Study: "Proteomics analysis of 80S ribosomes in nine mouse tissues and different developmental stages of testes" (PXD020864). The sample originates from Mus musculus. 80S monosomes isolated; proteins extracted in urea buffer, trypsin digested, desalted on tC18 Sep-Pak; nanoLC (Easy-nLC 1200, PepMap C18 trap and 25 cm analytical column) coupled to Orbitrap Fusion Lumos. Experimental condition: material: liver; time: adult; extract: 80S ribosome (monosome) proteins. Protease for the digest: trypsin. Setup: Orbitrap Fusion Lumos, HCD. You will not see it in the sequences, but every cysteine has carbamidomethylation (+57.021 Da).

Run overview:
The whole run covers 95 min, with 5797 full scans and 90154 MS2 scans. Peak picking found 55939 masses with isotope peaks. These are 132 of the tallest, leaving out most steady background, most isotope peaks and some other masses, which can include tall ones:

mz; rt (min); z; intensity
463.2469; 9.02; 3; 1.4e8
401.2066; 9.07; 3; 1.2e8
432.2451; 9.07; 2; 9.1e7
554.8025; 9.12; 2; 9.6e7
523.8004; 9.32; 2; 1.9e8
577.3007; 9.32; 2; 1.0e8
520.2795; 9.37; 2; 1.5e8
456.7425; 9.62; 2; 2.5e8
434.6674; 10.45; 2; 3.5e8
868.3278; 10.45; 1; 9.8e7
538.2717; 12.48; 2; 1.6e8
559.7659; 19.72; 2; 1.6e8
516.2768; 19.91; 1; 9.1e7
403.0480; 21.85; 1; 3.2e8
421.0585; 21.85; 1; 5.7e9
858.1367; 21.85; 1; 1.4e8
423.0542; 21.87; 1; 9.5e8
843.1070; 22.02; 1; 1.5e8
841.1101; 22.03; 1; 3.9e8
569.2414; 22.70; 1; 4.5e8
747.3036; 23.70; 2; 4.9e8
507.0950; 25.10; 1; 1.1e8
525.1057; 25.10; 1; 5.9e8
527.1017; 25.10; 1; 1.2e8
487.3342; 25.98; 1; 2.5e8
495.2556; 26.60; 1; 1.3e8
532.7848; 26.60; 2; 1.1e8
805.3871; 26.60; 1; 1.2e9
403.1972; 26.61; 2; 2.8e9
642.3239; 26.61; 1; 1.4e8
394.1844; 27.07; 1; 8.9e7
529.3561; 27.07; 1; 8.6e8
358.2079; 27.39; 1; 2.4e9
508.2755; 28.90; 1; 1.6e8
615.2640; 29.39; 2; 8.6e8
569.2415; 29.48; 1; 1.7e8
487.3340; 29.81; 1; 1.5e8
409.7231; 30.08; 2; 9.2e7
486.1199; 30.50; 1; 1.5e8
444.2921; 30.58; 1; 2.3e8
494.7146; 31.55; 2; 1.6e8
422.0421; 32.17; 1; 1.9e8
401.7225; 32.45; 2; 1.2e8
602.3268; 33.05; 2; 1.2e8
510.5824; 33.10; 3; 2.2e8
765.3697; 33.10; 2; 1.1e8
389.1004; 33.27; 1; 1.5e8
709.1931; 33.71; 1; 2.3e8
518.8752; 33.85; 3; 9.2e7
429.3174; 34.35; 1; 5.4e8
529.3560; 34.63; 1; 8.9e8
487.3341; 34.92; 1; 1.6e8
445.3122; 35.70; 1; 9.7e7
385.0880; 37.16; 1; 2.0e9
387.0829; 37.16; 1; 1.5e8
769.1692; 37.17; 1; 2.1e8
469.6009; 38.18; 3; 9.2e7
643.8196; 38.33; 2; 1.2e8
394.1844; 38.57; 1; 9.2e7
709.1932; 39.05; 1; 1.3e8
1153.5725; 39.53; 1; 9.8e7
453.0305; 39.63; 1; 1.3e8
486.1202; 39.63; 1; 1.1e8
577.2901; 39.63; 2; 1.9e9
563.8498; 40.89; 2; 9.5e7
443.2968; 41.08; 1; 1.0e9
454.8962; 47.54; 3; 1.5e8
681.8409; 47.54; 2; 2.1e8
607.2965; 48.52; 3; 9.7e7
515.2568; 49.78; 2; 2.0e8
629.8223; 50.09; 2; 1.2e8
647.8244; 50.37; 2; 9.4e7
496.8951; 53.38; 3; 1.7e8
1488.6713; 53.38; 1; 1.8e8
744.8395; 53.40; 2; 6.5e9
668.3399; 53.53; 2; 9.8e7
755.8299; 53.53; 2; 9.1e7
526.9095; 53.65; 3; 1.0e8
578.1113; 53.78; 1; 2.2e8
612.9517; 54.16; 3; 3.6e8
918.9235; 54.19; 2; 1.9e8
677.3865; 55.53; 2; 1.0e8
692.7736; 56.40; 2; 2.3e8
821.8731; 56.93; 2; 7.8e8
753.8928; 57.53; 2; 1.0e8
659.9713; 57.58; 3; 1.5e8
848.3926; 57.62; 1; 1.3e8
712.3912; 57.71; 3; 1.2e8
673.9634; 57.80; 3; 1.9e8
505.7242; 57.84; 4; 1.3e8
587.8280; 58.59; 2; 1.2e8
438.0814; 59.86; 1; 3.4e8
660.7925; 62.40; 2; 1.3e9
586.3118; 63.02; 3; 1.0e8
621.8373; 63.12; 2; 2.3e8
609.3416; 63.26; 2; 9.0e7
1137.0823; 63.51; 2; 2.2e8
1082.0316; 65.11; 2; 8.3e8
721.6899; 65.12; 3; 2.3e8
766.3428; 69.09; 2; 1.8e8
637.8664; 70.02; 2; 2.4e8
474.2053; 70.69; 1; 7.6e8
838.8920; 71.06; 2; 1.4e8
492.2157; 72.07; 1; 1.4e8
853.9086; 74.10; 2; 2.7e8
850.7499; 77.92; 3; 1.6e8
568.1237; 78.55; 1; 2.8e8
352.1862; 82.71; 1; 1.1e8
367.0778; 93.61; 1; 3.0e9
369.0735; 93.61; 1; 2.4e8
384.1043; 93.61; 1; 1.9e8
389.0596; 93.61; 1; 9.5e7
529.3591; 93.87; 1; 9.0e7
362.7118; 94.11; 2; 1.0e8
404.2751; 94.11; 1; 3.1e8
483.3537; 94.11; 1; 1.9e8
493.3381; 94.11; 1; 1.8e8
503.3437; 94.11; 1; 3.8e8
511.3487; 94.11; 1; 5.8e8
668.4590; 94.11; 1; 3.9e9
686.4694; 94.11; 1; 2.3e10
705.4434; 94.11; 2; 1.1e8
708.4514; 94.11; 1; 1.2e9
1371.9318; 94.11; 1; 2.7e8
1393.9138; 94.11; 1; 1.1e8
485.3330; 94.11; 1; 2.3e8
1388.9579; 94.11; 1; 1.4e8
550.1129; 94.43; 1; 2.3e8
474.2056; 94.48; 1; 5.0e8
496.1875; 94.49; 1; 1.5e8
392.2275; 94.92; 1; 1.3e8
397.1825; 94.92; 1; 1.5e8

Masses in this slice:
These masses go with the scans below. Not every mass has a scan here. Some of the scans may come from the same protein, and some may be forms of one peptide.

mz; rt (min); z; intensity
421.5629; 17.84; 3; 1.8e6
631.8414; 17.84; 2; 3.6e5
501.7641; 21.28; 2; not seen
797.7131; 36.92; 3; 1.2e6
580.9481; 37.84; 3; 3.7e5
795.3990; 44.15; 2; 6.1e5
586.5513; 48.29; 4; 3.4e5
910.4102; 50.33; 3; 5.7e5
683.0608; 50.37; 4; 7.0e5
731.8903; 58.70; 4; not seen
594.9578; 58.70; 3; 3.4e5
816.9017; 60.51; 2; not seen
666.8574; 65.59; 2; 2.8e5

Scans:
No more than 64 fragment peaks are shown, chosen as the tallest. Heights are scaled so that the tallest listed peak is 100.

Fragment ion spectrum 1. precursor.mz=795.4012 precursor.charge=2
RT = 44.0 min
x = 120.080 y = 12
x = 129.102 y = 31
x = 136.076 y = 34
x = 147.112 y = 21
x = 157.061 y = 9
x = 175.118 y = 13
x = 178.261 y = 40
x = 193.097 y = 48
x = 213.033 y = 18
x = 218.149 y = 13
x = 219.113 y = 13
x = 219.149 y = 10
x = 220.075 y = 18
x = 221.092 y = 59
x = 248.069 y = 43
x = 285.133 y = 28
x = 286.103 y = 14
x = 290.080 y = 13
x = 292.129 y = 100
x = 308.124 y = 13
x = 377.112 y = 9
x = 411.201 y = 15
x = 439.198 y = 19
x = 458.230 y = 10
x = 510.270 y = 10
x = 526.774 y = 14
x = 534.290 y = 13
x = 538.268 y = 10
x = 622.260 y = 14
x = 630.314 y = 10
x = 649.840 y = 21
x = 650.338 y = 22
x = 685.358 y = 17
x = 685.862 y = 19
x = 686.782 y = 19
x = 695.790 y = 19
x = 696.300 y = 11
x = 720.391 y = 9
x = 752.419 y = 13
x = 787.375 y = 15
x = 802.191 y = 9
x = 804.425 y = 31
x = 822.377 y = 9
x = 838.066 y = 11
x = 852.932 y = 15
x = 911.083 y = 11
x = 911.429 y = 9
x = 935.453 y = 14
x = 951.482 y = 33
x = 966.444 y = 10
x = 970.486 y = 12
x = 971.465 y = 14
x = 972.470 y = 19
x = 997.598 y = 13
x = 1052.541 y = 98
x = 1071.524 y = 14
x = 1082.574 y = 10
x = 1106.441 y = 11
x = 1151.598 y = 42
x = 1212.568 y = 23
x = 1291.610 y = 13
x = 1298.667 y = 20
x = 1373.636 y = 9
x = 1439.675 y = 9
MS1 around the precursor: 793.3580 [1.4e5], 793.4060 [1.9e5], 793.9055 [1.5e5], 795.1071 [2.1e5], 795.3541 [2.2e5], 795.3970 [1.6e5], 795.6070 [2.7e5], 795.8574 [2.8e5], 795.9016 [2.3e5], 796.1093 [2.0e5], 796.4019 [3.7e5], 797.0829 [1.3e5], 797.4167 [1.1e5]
Matches:
1) GYAFVTFSNKQEAK	0.99
Protein: APOBEC1 complementation factor (A1cf, Q5YD48)
Ions assigned: 120.08 = immonium F; 129.10 = y1-18; 136.08 = immonium Y; 147.11 = y1; 193.10 = a2; 218.15 = y2; 219.11 = AF internal; 221.09 = b2; 292.13 = b3; 411.20 = a4; 439.20 = b4; 458.23 = y4-17; 510.27 = a5; 526.77 = y9^2; 538.27 = b5; 649.84 = y11^2; 650.34 = y11^2 isotope; 685.36 = y12^2; 685.86 = y12^2 isotope; 804.43 = y7; 951.48 = y8; 1052.54 = y9; 1151.60 = y10; 1298.67 = y11

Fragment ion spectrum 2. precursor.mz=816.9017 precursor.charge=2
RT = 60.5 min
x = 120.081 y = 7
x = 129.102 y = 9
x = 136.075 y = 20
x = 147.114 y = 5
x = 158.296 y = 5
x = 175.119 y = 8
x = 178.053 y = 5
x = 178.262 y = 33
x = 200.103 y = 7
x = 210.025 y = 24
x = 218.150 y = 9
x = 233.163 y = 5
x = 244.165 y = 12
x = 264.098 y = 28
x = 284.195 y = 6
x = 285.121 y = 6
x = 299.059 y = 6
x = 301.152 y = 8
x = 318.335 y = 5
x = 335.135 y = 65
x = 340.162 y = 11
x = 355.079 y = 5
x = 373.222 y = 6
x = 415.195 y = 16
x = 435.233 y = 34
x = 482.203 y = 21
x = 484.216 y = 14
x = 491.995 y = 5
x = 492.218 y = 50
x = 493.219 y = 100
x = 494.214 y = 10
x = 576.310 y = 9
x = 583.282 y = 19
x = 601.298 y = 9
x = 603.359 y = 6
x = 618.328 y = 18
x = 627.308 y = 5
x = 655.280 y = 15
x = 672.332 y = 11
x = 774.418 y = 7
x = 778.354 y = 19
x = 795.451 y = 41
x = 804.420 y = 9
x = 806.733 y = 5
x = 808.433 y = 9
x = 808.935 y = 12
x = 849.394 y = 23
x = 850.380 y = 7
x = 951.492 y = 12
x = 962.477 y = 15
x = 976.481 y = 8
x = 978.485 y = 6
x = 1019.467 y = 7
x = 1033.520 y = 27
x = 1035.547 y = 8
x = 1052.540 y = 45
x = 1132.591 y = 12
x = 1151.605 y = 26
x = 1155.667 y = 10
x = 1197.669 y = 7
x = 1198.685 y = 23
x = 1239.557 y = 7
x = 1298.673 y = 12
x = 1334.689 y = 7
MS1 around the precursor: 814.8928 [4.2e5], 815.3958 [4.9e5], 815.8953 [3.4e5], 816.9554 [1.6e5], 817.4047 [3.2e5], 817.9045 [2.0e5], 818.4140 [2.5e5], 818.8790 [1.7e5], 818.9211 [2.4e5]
Relative to scan 1, the neutral mass is about 43.00 Da heavier. Shared peaks include that scan's y1, y2, y7, y8, y9, y10 and y11. Moved by the same mass: scan 1's b2 to 264.10, b3 to 335.14, b4 to 482.20.
Matches:
1) [Carbamyl]-GYAFVTFSNKQEAK	0.80
Protein: APOBEC1 complementation factor (A1cf, Q5YD48), if the peptide is right
Ions assigned: 120.08 = immonium F; 129.10 = y1-18; 136.08 = immonium Y; 147.11 = y1; 218.15 = y2; 264.10 = b2; 335.14 = b3; 482.20 = b4; 576.31 = y10^2; 804.42 = y7; 951.49 = y8; 1052.54 = y9; 1151.61 = y10; 1298.67 = y11

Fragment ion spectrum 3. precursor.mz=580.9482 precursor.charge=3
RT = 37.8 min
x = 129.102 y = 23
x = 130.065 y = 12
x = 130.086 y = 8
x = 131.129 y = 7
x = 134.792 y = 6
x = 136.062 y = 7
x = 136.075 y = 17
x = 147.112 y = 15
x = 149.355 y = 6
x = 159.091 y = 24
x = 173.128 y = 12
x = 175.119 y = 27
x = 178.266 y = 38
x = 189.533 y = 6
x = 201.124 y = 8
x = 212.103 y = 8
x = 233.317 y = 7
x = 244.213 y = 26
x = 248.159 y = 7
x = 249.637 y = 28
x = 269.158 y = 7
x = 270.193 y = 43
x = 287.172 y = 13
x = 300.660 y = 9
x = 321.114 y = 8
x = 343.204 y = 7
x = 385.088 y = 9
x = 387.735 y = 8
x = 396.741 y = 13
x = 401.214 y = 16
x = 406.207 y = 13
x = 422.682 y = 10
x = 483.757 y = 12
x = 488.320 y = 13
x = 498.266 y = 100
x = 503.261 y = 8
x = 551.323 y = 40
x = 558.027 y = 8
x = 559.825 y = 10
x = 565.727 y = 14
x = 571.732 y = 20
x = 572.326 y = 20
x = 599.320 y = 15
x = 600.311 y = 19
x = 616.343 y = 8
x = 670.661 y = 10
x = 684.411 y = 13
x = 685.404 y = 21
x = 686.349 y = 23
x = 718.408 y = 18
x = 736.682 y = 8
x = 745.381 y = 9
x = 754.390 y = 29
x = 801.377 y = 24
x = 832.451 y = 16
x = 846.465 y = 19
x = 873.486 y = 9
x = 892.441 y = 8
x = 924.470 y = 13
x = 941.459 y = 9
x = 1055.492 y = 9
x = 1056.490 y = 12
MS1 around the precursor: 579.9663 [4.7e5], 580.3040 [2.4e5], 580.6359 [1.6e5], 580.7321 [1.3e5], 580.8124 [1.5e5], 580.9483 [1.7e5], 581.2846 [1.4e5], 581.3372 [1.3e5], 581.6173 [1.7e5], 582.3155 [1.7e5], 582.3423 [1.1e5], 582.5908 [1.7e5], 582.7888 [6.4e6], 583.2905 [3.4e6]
Matches:
1) KYGGPPPGWDSTPPER	0.99
Protein: APOBEC1 complementation factor (A1cf, Q5YD48)
Ions assigned: 136.08 = immonium Y; 159.09 = immonium W; 175.12 = y1; 212.10 = GGP internal; 249.64 = y4^2; 300.66 = b6^2; 401.21 = y3; 406.21 = b4; 498.27 = y4; 503.26 = b5; 599.32 = y5; 600.31 = b6; 686.35 = y6; 754.39 = b8; 801.38 = y7; 1055.49 = b10

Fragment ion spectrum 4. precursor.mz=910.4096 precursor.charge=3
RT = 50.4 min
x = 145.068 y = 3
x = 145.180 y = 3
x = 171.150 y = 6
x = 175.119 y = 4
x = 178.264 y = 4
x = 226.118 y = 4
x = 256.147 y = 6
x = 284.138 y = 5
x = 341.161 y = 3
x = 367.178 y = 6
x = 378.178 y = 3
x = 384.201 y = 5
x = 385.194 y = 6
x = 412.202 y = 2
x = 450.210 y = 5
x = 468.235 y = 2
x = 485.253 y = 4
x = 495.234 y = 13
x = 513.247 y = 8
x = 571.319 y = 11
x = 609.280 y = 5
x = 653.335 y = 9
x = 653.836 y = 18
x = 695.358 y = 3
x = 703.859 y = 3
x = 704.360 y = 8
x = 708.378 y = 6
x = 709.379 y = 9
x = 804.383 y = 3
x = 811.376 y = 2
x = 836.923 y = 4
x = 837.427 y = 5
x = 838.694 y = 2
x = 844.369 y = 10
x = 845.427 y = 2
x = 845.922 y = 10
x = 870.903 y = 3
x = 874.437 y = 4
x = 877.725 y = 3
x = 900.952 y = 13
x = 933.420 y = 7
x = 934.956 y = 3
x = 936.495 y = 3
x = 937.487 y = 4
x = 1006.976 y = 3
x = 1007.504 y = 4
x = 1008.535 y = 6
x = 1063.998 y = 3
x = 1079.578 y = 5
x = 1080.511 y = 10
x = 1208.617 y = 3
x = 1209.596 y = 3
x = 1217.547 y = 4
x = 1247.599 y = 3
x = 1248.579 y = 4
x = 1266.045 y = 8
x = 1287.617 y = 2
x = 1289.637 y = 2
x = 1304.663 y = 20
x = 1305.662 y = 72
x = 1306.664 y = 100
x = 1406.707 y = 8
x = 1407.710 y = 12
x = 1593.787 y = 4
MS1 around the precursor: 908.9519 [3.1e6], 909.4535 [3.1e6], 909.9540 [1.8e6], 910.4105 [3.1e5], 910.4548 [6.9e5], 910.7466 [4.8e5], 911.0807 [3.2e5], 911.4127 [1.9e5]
Matches:
1) VVCDENGSKGYGFVHFETQEAAER	0.90
Protein: Polyadenylate-binding protein 1 (Pabpc1, P29341)
Ions assigned: 171.15 = a2; 175.12 = y1; 341.16 = b3-18; 609.28 = y10^2; 804.38 = y7; 844.37 = y22^3; 870.90 = y15^2; 933.42 = y8; 934.96 = y16^2; 1006.98 = y18^2; 1064.00 = y19^2; 1217.55 = y10; 1266.05 = y22^2

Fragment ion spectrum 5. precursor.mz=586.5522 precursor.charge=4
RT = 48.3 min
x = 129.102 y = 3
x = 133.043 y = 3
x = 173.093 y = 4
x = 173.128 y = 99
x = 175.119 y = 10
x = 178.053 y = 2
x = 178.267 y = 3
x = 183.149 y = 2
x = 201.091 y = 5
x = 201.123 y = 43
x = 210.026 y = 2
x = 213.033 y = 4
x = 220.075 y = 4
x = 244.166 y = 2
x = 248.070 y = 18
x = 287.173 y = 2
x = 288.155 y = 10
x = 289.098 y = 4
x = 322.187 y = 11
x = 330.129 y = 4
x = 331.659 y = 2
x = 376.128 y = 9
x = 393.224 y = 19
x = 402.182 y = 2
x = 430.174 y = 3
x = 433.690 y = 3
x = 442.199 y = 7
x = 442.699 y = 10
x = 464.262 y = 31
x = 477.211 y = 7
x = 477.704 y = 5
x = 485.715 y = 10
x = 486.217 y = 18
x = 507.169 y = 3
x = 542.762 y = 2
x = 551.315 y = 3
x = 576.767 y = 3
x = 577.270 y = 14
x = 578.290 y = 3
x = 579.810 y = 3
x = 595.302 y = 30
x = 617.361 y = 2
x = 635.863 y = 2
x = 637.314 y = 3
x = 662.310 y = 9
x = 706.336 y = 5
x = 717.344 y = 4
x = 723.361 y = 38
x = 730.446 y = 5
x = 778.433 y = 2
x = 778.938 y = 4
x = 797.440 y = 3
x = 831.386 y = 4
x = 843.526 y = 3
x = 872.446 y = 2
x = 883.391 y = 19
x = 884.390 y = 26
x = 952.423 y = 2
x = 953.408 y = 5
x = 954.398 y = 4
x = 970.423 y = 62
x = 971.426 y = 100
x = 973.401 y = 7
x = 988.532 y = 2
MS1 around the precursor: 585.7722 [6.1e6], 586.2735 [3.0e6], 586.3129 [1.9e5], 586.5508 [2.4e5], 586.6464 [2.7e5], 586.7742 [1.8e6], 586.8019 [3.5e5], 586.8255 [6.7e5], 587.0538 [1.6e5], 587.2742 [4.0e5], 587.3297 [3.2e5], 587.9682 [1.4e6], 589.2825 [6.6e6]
Matches:
1) EKTPLIDLCDGQAEQAAKVEK	0.90
Protein: Constitutive coactivator of PPAR-gamma-like protein 1 (FAM120A, Q6A0A9)
Ions assigned: 129.10 = y1-18; 133.04 = immonium C(cam); 551.32 = b5-18; 579.81 = y11^2; 637.31 = y12^2; 717.34 = y13^2; 797.44 = b7; 831.39 = y15^2
Likely co-fragmented peptide: SLSCQMAAFR, charge 2, m/z 585.77; its peaks: 175.12 = y1; 201.12 = b2; 288.16 = b3; 322.19 = y2; 393.22 = y3; 464.26 = y4; 595.30 = y5; 723.36 = y6; 883.39 = y7; 970.42 = y8

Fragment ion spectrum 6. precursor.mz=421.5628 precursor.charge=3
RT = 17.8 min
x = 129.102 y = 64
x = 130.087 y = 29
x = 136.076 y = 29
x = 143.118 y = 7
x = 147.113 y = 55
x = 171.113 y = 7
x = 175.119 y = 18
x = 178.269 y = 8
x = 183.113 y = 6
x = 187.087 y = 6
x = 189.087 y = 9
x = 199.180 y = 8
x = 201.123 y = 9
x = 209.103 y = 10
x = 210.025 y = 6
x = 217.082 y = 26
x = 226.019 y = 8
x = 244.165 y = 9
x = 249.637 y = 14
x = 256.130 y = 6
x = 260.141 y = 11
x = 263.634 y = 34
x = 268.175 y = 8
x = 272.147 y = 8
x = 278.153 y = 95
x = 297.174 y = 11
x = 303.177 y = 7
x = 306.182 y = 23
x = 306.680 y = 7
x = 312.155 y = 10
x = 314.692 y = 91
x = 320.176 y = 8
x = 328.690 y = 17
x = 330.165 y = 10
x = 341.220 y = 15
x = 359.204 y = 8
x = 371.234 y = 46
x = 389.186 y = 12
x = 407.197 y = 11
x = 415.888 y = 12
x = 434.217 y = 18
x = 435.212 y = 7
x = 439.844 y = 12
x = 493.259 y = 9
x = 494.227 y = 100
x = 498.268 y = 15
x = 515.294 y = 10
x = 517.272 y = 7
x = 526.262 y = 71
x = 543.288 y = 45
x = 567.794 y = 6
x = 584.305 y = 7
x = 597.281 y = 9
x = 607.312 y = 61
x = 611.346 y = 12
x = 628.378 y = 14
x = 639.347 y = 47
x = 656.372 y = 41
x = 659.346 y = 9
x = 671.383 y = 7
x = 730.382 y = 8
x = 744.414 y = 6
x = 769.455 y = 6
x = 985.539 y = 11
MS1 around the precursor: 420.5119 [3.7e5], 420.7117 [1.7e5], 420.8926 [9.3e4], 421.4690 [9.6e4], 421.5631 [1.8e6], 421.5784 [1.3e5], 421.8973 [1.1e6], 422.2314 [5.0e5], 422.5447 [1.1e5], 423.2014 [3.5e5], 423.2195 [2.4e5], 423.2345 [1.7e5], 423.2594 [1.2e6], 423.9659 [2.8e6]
Matches:
1) KREEILSEMK	0.99
Protein: APOBEC1 complementation factor (A1cf, Q5YD48)
Ions assigned: 129.10 = y1-18; 130.09 = y1-17; 147.11 = y1; 183.11 = LS-18 internal; 189.09 = SE-28 internal; 201.12 = LS internal; 217.08 = SE internal; 260.14 = y2-18; 263.63 = b4-17^2; 268.18 = b2-17; 272.15 = b4^2; 278.15 = y2; 312.16 = LSE-18 internal; 320.18 = b5-17^2; 328.69 = b5^2; 330.17 = LSE internal; 389.19 = y3-18; 407.20 = y3; 415.89 = precursor-17^3; 494.23 = y4; 515.29 = a4; 526.26 = b4-17; 543.29 = b4; 567.79 = y9^2; 607.31 = y5; 628.38 = a5; 639.35 = b5-17; 656.37 = b5; 769.46 = b6; 985.54 = b8

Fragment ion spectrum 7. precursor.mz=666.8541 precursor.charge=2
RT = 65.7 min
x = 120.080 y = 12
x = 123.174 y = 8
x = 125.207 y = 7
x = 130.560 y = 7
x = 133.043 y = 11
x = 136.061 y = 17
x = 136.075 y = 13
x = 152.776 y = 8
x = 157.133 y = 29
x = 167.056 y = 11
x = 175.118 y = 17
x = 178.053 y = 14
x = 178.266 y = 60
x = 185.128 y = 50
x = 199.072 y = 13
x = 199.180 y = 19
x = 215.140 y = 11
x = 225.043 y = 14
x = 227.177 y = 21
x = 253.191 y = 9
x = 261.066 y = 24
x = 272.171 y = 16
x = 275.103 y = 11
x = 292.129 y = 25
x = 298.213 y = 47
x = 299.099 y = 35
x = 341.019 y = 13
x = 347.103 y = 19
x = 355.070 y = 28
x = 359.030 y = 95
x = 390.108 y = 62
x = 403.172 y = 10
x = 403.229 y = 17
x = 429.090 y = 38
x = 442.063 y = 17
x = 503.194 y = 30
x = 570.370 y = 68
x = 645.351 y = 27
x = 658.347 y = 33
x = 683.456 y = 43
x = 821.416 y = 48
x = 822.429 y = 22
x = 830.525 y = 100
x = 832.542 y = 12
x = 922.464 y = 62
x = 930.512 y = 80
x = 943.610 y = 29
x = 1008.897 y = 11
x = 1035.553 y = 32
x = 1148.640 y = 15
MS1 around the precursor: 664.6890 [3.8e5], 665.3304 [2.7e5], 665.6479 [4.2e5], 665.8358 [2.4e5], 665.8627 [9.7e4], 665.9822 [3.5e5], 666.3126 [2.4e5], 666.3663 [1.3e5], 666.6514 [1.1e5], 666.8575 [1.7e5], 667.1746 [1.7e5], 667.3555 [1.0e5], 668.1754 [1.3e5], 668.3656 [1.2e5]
Matches:
1) [Carbamyl]-GCEIFIGKLPR	0.85
Protein: APOBEC1 complementation factor (A1cf, Q5YD48)
Ions assigned: 120.08 = immonium F; 133.04 = immonium C(cam); 175.12 = y1; 261.07 = b2; 272.17 = y2; 390.11 = b3; 503.19 = b4; 570.37 = y5; 658.35 = precursor-17^2; 683.46 = y6; 830.53 = y7; 943.61 = y8

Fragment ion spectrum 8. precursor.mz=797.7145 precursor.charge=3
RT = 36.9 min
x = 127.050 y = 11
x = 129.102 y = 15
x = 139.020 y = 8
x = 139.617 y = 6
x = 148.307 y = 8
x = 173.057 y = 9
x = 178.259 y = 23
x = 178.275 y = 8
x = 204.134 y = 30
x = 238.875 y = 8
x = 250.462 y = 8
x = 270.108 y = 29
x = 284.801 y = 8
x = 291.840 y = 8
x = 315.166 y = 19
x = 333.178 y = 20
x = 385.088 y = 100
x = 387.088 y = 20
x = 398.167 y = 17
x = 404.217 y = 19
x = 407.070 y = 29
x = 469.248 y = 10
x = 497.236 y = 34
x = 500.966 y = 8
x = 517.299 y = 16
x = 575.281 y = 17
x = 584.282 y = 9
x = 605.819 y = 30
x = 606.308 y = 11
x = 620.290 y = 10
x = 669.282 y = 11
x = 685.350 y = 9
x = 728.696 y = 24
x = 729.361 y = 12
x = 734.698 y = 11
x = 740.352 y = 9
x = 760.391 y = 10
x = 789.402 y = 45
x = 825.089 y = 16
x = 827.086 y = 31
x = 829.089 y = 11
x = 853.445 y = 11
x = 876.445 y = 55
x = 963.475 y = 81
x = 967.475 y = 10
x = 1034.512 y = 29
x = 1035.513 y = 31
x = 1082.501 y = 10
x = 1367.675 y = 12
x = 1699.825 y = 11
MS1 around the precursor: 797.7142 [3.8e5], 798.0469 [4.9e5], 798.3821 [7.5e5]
Matches:
1) GDPGDQVKVEGSSTASSGSQLAEGK	0.99
Protein: Constitutive coactivator of PPAR-gamma-like protein 1 (FAM120A, Q6A0A9)
Ions assigned: 129.10 = y1-18; 173.06 = b2; 204.13 = y2; 270.11 = b3; 315.17 = y3-18; 333.18 = y3; 398.17 = PGDQ internal; 404.22 = y4; 497.24 = PGDQV internal; 517.30 = y5; 669.28 = b7; 789.40 = y8; 876.45 = y9; 963.48 = y10; 1034.51 = y11; 1035.51 = y11 isotope; 1082.50 = b11

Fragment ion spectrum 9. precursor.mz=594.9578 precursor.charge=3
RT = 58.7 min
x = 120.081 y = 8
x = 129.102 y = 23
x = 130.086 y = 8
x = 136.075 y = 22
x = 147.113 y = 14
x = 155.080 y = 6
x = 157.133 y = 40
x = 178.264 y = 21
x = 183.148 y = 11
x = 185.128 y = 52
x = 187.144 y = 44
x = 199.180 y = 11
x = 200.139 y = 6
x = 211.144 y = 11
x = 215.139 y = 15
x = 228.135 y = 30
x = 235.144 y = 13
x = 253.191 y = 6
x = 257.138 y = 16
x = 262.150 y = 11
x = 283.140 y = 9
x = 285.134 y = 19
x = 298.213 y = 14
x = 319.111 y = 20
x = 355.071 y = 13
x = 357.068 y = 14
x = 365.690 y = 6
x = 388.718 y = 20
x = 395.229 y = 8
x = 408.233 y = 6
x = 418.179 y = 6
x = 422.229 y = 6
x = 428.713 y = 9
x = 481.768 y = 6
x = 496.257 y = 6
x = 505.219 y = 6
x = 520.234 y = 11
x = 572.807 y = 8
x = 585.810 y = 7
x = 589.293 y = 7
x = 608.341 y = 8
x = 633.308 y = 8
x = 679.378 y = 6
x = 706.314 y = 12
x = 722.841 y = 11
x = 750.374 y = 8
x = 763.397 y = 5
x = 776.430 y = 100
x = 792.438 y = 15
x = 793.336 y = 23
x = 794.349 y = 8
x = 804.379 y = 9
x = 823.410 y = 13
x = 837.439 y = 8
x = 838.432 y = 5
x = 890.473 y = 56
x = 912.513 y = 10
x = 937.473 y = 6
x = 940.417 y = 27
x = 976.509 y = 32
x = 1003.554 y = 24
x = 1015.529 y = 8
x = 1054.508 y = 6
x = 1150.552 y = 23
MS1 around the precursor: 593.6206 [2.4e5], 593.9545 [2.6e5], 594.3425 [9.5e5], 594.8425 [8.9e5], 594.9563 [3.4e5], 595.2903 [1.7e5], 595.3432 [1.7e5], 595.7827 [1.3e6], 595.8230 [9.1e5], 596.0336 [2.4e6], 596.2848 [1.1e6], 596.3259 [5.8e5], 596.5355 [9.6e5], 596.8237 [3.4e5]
Matches:
1) HFGYKPLFSWEESR	0.99
Protein: 3 beta-hydroxysteroid dehydrogenase type 7 (Hsd3b7, Q9EQC1)
Ions assigned: 120.08 = immonium F; 136.08 = immonium Y; 257.14 = a2; 262.15 = y2; 285.13 = b2; 365.69 = b6^2; 422.23 = b7^2; 496.26 = FGYK internal; 505.22 = b4; 520.23 = y4; 589.29 = precursor-17^3; 633.31 = b5; 706.31 = y5; 793.34 = y6; 823.41 = y13^2; 940.42 = y7; 1150.55 = y9
Likely co-fragmented peptide: ALINPANVTFK, charge 2, m/z 594.34; its peaks: 147.11 = y1; 185.13 = b2; 298.21 = b3; 395.23 = y3; 608.34 = y5; 679.38 = y6; 776.43 = y7; 890.47 = y8; 1003.55 = y9

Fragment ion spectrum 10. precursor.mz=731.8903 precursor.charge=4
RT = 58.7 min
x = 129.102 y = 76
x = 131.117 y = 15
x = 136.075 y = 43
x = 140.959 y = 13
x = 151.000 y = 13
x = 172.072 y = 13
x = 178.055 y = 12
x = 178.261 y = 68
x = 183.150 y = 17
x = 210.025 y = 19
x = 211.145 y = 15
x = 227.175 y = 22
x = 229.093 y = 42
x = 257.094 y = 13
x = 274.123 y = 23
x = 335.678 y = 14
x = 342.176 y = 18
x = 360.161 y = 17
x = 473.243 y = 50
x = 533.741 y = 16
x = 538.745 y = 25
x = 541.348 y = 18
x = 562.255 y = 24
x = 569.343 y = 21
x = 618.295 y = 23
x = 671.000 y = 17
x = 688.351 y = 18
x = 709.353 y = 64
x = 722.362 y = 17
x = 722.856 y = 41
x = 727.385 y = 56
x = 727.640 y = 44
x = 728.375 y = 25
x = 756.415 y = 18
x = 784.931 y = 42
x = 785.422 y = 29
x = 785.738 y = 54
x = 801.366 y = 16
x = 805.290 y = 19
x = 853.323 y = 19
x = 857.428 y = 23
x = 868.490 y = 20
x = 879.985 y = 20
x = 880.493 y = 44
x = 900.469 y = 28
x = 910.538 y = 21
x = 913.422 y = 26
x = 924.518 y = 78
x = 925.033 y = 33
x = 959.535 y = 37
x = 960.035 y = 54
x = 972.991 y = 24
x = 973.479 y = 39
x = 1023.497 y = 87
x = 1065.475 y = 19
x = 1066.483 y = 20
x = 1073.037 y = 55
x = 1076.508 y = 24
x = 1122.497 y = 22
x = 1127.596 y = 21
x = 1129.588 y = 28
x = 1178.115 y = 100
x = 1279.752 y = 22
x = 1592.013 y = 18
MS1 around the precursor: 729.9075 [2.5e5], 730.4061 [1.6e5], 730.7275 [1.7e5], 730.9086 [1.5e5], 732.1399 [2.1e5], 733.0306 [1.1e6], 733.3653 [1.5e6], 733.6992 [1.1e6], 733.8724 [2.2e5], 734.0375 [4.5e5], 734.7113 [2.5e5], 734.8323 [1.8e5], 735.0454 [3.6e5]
Matches:
1) KVNGGLPLVTCALRPTGIYGEGHQVMR at M+1	0.90
Protein: 3 beta-hydroxysteroid dehydrogenase type 7 (Hsd3b7, Q9EQC1)
Ions assigned: 136.08 = immonium Y; 211.15 = b2-17; 229.09 = NGG internal; 335.68 = y5^2; 342.18 = NGGL internal; 538.75 = y9^2; 541.35 = a6; 569.34 = b6; 722.86 = y13^2; 727.39 = precursor-17^4; 727.64 = precursor-17^4 isotope; 785.74 = y21^3; 913.42 = y8; 924.52 = b18^2; 972.99 = y17^2; 1023.50 = y18^2; 1073.04 = y19^2; 1076.51 = y9; 1127.60 = b22^2; 1129.59 = y20^2; 1178.12 = y21^2

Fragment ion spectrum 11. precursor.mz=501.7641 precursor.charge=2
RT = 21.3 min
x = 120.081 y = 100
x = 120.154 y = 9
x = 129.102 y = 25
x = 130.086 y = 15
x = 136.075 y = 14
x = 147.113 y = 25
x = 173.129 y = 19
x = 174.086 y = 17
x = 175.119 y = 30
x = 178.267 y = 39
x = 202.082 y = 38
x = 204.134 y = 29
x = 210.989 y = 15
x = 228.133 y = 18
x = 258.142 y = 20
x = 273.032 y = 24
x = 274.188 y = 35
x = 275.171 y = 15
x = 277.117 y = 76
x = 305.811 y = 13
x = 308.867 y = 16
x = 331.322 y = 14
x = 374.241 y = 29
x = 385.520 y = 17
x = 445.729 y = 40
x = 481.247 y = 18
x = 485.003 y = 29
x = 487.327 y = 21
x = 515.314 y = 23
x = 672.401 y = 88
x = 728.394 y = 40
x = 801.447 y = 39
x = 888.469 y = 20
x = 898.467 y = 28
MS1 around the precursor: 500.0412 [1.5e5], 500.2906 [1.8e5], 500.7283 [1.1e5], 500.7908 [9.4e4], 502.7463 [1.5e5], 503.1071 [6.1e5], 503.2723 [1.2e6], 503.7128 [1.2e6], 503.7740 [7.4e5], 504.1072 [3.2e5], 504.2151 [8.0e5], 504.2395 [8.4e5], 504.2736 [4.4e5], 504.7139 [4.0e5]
Matches:
1) NSEGQLGLGK	0.99
Protein: E3 ISG15--protein ligase Herc6 (Herc6, F2Z461)
Ions assigned: 129.10 = y1-18; 130.09 = y1-17; 147.11 = y1; 174.09 = a2; 202.08 = b2; 204.13 = y2; 228.13 = GLG internal; 374.24 = y4; 487.33 = y5; 672.40 = y7; 801.45 = y8; 888.47 = y9

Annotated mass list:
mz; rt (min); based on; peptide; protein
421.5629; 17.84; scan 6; KREEILSEMK; A1cf
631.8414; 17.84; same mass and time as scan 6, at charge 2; KREEILSEMK; A1cf
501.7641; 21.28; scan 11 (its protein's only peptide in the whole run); NSEGQLGLGK; Herc6 (rests on one peptide)
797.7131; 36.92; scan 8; GDPGDQVKVEGSSTASSGSQLAEGK; FAM120A
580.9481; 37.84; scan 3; KYGGPPPGWDSTPPER; A1cf
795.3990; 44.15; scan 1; GYAFVTFSNKQEAK; A1cf
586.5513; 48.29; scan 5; EKTPLIDLCDGQAEQAAKVEK; FAM120A
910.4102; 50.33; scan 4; VVCDENGSKGYGFVHFETQEAAER; Pabpc1
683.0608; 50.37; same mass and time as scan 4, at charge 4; VVCDENGSKGYGFVHFETQEAAER; Pabpc1
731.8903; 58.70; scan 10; KVNGGLPLVTCALRPTGIYGEGHQVMR at M+1; Hsd3b7
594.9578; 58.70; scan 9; HFGYKPLFSWEESR; Hsd3b7
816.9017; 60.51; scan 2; [Carbamyl]-GYAFVTFSNKQEAK (uncertain); A1cf, if the peptide is right
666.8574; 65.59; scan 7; [Carbamyl]-GCEIFIGKLPR; A1cf

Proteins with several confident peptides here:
- Scans 1, 3, 6 and 7: 4 peptides of APOBEC1 complementation factor (A1cf, Q5YD48). These scans cover residues 39-65, 97-110 and 148-157 of its 595 residues. Scan 2 may belong here too.
- Scans 5 and 8: 2 peptides of Constitutive coactivator of PPAR-gamma-like protein 1 (FAM120A, Q6A0A9). These scans cover residues 493-517 and 815-835 of its 1112 residues.
- Scans 9 and 10: 2 peptides of 3 beta-hydroxysteroid dehydrogenase type 7 (Hsd3b7, Q9EQC1). These scans cover residues 177-203 and 341-354 of its 369 residues.